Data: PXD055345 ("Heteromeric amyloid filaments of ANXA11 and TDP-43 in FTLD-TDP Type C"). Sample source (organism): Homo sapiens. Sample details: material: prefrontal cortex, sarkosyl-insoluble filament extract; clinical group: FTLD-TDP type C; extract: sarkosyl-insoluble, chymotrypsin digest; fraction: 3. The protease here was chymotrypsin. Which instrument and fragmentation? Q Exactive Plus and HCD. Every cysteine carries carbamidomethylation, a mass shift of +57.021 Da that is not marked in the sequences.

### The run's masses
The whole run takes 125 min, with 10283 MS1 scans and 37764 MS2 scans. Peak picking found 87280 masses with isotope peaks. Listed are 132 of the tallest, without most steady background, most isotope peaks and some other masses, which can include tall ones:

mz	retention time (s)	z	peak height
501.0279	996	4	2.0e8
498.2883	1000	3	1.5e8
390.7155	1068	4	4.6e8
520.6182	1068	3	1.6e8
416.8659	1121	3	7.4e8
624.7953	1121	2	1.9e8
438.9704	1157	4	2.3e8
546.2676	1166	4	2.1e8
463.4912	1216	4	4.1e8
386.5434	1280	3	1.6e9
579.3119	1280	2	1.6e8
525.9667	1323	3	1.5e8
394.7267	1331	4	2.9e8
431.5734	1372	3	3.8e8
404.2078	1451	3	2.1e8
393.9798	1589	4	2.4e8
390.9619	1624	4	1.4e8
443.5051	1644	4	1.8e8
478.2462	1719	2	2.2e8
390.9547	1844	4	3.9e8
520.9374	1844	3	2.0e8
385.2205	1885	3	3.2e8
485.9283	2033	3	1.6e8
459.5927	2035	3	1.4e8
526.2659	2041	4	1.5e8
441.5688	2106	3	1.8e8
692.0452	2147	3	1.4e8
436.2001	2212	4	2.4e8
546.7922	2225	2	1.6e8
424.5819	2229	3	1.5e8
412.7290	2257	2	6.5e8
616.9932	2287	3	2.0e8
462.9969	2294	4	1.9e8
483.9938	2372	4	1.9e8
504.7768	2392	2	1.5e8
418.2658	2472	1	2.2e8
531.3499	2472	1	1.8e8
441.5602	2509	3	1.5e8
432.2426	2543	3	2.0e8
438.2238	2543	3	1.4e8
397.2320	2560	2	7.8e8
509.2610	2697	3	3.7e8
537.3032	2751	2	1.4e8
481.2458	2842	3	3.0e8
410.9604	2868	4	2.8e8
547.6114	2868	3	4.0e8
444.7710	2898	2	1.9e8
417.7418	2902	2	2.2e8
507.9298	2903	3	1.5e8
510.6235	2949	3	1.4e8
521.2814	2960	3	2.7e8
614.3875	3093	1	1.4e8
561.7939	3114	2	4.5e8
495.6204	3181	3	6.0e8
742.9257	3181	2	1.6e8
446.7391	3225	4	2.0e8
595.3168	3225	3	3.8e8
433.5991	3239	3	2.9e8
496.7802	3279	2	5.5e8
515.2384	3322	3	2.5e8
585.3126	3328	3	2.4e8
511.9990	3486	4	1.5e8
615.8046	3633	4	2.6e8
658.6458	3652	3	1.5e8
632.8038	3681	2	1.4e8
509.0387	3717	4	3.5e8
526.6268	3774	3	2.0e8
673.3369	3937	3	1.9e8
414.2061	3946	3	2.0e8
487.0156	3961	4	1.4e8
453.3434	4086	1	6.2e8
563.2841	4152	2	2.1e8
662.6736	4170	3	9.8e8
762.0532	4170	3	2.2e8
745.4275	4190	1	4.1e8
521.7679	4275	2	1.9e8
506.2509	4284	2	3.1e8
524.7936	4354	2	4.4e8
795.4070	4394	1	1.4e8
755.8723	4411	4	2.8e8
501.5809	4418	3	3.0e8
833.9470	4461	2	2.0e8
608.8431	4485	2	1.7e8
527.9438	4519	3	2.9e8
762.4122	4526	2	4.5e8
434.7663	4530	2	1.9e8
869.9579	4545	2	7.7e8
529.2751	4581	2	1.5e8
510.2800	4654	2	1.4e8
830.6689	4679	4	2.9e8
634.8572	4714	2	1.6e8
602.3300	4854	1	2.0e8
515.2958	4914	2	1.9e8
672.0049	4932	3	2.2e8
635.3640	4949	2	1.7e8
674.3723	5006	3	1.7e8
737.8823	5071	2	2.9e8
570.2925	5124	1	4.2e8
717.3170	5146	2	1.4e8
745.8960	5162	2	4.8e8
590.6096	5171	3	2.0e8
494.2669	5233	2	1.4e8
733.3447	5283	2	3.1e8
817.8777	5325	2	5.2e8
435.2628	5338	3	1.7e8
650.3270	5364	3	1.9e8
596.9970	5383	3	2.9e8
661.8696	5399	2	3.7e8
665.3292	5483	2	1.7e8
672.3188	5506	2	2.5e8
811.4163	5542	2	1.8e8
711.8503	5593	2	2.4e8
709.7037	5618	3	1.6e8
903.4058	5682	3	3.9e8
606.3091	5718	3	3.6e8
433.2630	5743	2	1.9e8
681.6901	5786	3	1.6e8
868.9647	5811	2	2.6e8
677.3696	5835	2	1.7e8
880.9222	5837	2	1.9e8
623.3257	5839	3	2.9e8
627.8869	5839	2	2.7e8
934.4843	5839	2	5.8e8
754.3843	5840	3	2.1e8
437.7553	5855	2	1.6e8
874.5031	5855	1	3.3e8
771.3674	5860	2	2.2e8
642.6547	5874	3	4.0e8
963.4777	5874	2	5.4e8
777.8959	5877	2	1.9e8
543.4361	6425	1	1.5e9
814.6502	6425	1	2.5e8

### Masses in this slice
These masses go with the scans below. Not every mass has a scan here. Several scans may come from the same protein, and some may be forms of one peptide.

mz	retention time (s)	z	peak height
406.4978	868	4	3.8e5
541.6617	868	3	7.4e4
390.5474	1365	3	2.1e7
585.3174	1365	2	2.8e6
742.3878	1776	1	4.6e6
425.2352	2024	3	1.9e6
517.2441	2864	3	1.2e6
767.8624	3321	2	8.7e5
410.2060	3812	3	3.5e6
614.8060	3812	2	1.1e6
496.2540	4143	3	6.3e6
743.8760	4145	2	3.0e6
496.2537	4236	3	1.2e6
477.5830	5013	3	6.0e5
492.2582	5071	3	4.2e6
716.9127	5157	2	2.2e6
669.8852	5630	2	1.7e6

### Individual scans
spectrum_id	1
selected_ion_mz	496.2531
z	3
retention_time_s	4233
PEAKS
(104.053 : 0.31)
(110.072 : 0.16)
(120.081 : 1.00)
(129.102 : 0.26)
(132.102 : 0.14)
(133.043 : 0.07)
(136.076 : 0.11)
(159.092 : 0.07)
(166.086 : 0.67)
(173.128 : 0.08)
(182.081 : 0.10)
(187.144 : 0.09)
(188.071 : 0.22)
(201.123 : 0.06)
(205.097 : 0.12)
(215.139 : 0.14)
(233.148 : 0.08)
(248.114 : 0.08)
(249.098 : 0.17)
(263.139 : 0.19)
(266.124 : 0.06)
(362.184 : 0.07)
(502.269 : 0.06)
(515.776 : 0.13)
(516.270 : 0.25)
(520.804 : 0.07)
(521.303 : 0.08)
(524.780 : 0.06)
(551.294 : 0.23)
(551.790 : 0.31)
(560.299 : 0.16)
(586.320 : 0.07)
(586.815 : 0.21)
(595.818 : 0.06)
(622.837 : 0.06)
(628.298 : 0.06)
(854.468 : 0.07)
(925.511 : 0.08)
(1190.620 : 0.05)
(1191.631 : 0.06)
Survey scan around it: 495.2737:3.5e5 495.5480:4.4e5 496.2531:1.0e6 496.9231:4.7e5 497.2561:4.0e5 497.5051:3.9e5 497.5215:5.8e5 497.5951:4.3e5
Peak identities: 166.086 = y1, 266.124 = b2, 524.780 = b9^2, 560.299 = b10^2, 1190.620 = b11, 595.818 = b11^2, 248.114 = b2-18, 249.098 = b2-17, 362.184 = b3-17, 515.776 = b9-18^2, 516.270 = b9-17^2, 551.294 = b10-18^2, 551.790 = b10-17^2, 586.815 = b11-18^2, 104.053 = immonium M, 110.072 = immonium H, 120.081 = immonium F, 1191.631 = b11 iso1
Candidate: QHLIAREAEAAMF
Est. probability: 90%
From: a variant or close relative of Pyruvate kinase PKM (PKM, P14618)

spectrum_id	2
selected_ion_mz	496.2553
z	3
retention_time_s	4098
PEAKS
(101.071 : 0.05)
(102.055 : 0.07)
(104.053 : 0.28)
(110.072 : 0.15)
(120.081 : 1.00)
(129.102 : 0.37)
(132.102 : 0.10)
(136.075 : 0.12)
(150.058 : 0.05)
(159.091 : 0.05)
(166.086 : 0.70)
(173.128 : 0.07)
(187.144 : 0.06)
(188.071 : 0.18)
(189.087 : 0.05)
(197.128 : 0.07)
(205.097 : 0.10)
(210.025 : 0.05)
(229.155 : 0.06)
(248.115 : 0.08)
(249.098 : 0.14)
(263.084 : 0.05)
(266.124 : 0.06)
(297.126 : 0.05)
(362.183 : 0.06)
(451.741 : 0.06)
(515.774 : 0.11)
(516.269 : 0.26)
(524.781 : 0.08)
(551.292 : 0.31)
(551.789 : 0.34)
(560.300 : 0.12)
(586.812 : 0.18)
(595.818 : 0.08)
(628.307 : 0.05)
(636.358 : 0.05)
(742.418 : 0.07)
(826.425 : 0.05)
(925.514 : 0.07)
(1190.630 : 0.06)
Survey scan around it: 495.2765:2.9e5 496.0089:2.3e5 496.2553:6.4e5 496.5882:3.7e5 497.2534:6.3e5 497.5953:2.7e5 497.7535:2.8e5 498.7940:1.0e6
The same precursor as scan 1, but 2 min earlier. Shared peaks include scan 1's b2, b9^2, b10^2, b11, b11^2 and y1.
Peak identities: 166.086 = y1, 297.126 = y2, 266.124 = b2, 524.781 = b9^2, 560.300 = b10^2, 1190.630 = b11, 595.818 = b11^2, 248.115 = b2-18, 249.098 = b2-17, 362.183 = b3-17, 451.741 = b8-17^2, 515.774 = b9-18^2, 516.269 = b9-17^2, 551.292 = b10-18^2, 551.789 = b10-17^2, 586.812 = b11-18^2, 101.071 = a1, 102.055 = immonium E, 104.053 = immonium M, 110.072 = immonium H, 120.081 = immonium F
Candidate: QHLIAREAEAAMF
Est. probability: 90%
From: a variant or close relative of Pyruvate kinase PKM (PKM, P14618)

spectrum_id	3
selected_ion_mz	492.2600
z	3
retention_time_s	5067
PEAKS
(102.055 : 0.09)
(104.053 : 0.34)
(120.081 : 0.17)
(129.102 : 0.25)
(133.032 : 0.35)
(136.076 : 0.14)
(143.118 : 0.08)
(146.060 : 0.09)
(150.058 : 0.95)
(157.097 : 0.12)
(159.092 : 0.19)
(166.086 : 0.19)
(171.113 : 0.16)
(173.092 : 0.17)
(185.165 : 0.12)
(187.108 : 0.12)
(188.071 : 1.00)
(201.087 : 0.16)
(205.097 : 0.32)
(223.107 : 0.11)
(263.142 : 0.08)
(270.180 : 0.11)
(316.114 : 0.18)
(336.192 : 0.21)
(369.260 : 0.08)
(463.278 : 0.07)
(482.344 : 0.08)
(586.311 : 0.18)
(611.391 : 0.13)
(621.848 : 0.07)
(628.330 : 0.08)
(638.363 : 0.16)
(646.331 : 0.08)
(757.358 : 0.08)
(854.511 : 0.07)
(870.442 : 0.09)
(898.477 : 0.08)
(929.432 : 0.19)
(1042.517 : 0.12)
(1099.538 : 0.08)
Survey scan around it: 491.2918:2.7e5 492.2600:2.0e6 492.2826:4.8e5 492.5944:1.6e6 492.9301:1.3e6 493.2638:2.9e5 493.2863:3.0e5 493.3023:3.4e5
Peak identities: 205.097 = y1, 369.260 = b3, 482.344 = b4, 611.391 = b5, 854.511 = b7, 463.278 = b8^2, 586.311 = b10^2, 102.055 = immonium E, 104.053 = immonium M, 159.092 = immonium W
Candidate: RIVLEKDAMDVW
Est. probability: 99%
From: Fas apoptotic inhibitory molecule 1 (FAIM, Q9NVQ4)

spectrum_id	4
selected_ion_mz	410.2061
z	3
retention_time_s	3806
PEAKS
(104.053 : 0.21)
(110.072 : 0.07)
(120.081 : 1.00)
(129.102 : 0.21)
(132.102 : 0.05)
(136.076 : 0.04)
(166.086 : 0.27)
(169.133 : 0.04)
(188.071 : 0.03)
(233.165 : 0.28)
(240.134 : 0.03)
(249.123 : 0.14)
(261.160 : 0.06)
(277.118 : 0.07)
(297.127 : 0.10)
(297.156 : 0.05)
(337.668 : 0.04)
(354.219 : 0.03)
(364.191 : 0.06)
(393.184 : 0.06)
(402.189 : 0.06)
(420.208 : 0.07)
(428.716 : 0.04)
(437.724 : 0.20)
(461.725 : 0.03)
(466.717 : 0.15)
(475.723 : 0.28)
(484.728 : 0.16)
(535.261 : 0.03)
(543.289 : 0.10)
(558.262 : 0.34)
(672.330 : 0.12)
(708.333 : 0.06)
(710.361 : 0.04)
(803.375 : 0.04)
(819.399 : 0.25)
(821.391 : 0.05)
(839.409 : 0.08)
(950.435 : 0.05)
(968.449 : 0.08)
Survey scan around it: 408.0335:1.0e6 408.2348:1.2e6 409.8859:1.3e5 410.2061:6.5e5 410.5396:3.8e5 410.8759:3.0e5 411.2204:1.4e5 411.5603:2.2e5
Peak identities: 166.086 = y1, 297.127 = y2, 710.361 = y5, 839.409 = y6, 420.208 = y6^2, 968.449 = y7, 484.728 = y7^2, 558.262 = y8^2, 261.160 = b2, 821.391 = y6-18, 950.435 = y7-18, 475.723 = y7-18^2, 233.165 = a2, 249.123 = internal FE-28, 277.118 = internal FE, 543.289 = internal EREK, 104.053 = immonium M, 120.081 = immonium F
Candidate: LFEEREKMF
Est. probability: 98%
From: NADH dehydrogenase [ubiquinone] iron-sulfur protein 2, mitochondrial (NDUFS2, O75306)

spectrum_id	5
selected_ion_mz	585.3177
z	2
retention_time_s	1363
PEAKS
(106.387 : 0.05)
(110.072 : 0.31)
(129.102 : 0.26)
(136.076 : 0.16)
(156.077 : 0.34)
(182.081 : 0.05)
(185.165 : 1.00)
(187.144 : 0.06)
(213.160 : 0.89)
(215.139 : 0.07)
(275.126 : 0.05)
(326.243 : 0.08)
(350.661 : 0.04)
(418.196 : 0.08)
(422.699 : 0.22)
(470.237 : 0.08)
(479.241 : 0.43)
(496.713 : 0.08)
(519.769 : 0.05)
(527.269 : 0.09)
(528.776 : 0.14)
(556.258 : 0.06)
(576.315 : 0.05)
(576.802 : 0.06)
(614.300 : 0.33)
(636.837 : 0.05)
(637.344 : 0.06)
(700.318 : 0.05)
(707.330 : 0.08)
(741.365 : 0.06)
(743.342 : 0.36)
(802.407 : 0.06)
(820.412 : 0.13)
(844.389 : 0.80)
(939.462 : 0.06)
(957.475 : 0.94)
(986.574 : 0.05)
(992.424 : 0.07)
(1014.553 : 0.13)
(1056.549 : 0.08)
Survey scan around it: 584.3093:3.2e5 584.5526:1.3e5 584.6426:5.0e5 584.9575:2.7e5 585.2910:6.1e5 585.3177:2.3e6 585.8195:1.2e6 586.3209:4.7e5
Peak identities: 156.077 = y1, 527.269 = y5, 614.300 = y6, 743.342 = y7, 844.389 = y8, 422.699 = y8^2, 957.475 = y9, 479.241 = y9^2, 1056.549 = y10, 528.776 = y10^2, 213.160 = b2, 326.243 = b3, 1014.553 = b10, 939.462 = y9-18, 470.237 = y9-18^2, 519.769 = y10-18^2, 185.165 = a2, 576.315 = parent-18^2, 576.802 = parent-17^2, 187.144 = internal LT-28, 215.139 = internal LT, 110.072 = immonium H
Candidate: IVLTESGRSAH
Est. probability: 99%
From: a variant or close relative of Pyruvate kinase PKM (PKM, P14618)

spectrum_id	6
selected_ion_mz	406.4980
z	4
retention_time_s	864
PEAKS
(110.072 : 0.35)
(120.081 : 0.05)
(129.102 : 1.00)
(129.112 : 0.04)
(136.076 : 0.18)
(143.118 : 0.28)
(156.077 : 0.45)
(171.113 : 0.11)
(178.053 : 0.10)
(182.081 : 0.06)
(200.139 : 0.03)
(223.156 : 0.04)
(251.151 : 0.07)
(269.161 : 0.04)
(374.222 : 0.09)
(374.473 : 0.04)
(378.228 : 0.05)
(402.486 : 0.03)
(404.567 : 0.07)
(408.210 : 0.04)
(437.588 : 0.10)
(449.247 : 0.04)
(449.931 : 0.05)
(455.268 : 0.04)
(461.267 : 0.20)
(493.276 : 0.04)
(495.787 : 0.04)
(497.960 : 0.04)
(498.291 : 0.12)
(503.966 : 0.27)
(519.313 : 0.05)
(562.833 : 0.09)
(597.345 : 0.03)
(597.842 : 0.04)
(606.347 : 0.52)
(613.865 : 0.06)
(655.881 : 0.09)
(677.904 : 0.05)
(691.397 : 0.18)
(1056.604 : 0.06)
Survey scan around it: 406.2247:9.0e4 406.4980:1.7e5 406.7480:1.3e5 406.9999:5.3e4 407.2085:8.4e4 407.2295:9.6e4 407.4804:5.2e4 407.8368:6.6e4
Peak identities: 156.077 = y1, 269.161 = y2, 519.313 = y9^2, 562.833 = y10^2, 606.347 = y11^2, 404.567 = y11^3, 655.881 = y12^2, 437.588 = y12^3, 691.397 = y13^2, 461.267 = y13^3, 503.966 = y14^3, 378.228 = y14^4, 677.904 = b13^2, 251.151 = y2-18, 597.345 = y11-18^2, 143.118 = internal AV-28, 171.113 = internal AV, 200.139 = internal KA, 110.072 = immonium H, 129.112 = immonium R, 597.842 = y11-18^2 iso1
Candidate: IKAVSSGKRKEGIIH
Est. probability: 99%
From: Fas apoptotic inhibitory molecule 1 (FAIM, Q9NVQ4)

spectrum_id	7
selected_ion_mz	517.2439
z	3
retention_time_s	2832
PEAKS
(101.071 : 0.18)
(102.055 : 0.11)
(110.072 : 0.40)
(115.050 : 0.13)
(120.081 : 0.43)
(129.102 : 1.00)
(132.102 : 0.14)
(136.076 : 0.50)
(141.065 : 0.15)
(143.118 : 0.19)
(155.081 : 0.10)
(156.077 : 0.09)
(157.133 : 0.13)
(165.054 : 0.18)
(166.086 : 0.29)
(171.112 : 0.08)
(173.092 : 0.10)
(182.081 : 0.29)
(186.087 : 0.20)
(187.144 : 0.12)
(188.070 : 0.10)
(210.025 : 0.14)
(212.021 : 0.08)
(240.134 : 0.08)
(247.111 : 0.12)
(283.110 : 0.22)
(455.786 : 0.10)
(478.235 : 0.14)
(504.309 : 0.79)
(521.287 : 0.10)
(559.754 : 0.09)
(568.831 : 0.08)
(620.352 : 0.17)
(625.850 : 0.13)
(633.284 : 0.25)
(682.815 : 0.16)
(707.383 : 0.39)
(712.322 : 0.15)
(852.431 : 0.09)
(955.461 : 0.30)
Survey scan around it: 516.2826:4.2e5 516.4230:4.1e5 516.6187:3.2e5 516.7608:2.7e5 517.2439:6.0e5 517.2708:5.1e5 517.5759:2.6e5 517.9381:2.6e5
Peak identities: 955.461 = y8, 478.235 = y8^2, 633.284 = y10^2, 682.815 = y11^2, 115.050 = b2, 186.087 = b3, 102.055 = immonium E, 110.072 = immonium H, 136.076 = immonium Y
Candidate: GGAVM(ox)YPSKETAHW
Est. probability: 90%
From: NADH dehydrogenase [ubiquinone] iron-sulfur protein 2, mitochondrial (NDUFS2, O75306)

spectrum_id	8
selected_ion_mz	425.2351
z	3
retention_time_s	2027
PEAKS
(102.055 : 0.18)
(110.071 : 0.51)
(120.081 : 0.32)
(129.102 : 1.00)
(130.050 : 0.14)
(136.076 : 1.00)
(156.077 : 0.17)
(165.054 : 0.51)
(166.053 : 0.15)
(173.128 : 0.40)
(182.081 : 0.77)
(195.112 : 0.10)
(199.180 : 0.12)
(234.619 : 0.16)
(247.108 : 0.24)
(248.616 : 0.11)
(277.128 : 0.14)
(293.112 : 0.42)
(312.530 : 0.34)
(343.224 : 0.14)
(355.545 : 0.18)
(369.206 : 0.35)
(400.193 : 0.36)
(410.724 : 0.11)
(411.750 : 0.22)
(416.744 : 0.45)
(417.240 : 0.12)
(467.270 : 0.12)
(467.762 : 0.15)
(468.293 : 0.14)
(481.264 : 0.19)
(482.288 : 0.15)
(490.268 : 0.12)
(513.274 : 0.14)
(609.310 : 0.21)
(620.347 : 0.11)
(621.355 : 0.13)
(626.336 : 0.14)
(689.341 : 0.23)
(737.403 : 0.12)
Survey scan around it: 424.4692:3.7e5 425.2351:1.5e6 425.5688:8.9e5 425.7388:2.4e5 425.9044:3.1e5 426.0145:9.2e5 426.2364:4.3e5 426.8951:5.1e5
Peak identities: 182.081 = y1, 609.310 = b5, 737.403 = b6, 369.206 = b6^2, 482.288 = b8^2, 293.112 = y2-18, 416.744 = b7-18^2, 102.055 = immonium E, 110.071 = immonium H, 136.076 = immonium Y
Candidate: HR(me2)GTEKLIEY
Est. probability: 35%
From: NADH dehydrogenase [ubiquinone] iron-sulfur protein 2, mitochondrial (NDUFS2, O75306), if the peptide is right

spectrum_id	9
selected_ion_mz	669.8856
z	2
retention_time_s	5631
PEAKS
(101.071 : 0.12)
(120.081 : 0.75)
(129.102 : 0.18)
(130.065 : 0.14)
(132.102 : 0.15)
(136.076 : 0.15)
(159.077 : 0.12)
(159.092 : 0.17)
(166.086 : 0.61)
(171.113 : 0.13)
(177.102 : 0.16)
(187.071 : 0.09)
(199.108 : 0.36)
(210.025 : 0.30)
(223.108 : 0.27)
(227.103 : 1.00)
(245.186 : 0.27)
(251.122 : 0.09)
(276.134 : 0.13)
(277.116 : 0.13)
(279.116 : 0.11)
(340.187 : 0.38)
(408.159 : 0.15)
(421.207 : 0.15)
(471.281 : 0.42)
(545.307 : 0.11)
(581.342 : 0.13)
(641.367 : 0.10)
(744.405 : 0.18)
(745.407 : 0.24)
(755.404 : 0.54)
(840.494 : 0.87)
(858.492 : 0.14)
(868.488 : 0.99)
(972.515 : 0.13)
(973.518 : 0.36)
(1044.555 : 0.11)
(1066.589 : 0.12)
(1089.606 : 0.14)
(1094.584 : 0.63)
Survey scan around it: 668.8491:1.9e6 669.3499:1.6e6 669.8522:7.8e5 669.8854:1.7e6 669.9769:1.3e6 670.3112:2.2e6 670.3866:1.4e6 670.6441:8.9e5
Peak identities: 132.102 = y1, 245.186 = y2, 471.281 = y4, 641.367 = b5, 755.404 = b6, 868.488 = b7, 1094.584 = b9, 840.494 = a7, 1066.589 = a9, 340.187 = internal IPE
Candidate: RIIEENIPELL
Est. probability: 99%
From: Nuclear RNA export factor 1 (NXF1, Q9UBU9)

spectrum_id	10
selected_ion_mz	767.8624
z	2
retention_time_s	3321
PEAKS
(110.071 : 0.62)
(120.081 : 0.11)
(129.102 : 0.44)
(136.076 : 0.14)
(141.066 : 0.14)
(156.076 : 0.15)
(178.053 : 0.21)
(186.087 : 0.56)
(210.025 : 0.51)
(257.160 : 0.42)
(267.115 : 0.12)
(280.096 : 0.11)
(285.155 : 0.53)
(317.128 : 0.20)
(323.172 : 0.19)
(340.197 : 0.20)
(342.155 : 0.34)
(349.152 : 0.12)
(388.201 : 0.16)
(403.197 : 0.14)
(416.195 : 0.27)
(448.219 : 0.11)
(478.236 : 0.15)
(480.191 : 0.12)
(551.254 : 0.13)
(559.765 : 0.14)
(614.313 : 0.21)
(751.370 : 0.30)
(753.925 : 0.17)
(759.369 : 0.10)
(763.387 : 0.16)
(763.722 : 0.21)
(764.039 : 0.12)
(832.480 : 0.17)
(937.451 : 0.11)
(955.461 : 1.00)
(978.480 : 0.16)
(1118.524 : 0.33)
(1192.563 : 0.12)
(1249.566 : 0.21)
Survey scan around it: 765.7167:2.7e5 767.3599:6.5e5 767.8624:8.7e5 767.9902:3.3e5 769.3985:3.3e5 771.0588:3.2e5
Peak identities: 342.155 = y2, 955.461 = y8, 478.236 = y8^2, 1118.524 = y9, 559.765 = y9^2, 1249.566 = y10, 186.087 = b3, 285.155 = b4, 416.195 = b5, 1192.563 = b12, 937.451 = y8-18, 551.254 = y9-17^2, 257.160 = a4, 388.201 = a5, 614.313 = internal PSKETA, 110.071 = immonium H, 136.076 = immonium Y
Candidate: GGAVMYPSKETAHW picked at isotope +1
Est. probability: 90%
From: NADH dehydrogenase [ubiquinone] iron-sulfur protein 2, mitochondrial (NDUFS2, O75306)

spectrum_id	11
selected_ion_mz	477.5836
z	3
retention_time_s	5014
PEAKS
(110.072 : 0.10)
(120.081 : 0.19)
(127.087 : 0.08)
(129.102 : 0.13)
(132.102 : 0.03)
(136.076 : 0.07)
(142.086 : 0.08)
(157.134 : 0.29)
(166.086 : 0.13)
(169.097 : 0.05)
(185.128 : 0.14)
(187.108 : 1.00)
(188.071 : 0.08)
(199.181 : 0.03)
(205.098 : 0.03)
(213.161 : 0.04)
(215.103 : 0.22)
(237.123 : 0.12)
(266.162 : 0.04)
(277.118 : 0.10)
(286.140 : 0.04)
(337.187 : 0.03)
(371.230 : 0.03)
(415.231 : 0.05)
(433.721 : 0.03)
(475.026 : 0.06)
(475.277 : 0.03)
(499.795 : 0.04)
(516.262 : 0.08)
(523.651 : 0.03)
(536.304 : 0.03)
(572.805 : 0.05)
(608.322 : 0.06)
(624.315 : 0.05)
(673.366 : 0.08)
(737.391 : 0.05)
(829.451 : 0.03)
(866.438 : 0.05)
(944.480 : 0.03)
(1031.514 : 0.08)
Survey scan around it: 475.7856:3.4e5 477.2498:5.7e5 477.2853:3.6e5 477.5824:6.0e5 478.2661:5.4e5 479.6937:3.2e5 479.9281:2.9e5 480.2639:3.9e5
Peak identities: 166.086 = y1, 536.304 = y4, 673.366 = y5, 337.187 = y5^2, 829.451 = y7, 415.231 = y7^2, 944.480 = y8, 1031.514 = y9, 516.262 = y9^2, 572.805 = y10^2, 608.322 = y11^2, 215.103 = b2, 286.140 = b3, 277.118 = y2-18, 624.315 = b12-17^2, 187.108 = a2, 157.134 = internal AL-28, 185.128 = internal AL, 266.162 = internal HK, 371.230 = internal KIE, 110.072 = immonium H, 120.081 = immonium F
Candidate: DVALSDGVHKIEF picked at isotope +1
Est. probability: 99%
From: Fas apoptotic inhibitory molecule 1 (FAIM, Q9NVQ4)

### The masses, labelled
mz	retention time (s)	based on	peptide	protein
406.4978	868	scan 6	IKAVSSGKRKEGIIH	FAIM
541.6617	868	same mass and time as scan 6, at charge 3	IKAVSSGKRKEGIIH	FAIM
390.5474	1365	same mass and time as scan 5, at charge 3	IVLTESGRSAH	a variant or close relative of PKM
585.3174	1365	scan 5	IVLTESGRSAH	a variant or close relative of PKM
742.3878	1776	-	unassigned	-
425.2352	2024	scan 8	HR(me2)GTEKLIEY (only a guess)	NDUFS2, if the peptide is right
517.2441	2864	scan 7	GGAVM(ox)YPSKETAHW	NDUFS2
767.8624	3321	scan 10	GGAVMYPSKETAHW picked at isotope +1	NDUFS2
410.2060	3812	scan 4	LFEEREKMF	NDUFS2
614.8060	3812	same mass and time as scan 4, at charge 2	LFEEREKMF	NDUFS2
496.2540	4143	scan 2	QHLIAREAEAAMF	a variant or close relative of PKM
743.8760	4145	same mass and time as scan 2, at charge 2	QHLIAREAEAAMF	a variant or close relative of PKM
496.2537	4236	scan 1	QHLIAREAEAAMF	a variant or close relative of PKM
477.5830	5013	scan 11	DVALSDGVHKIEF picked at isotope +1	FAIM
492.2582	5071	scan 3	RIVLEKDAMDVW	FAIM
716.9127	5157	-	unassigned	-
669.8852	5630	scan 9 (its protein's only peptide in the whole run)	RIIEENIPELL	NXF1 (rests on one peptide)

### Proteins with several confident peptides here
- Scans 1, 2 and 5: 2 peptides of Pyruvate kinase PKM (PKM, P14618) or of its close relatives.
- Scans 3, 6 and 11: 3 peptides of Fas apoptotic inhibitory molecule 1 (FAIM, Q9NVQ4). These scans cover residues 9-21, 110-121 and 151-165 of its 179 residues.
- Scans 4, 7 and 10: 2 peptides of NADH dehydrogenase [ubiquinone] iron-sulfur protein 2, mitochondrial (NDUFS2, O75306). These scans cover residues 48-61 and 203-211 of its 463 residues. Scan 8 may belong here too.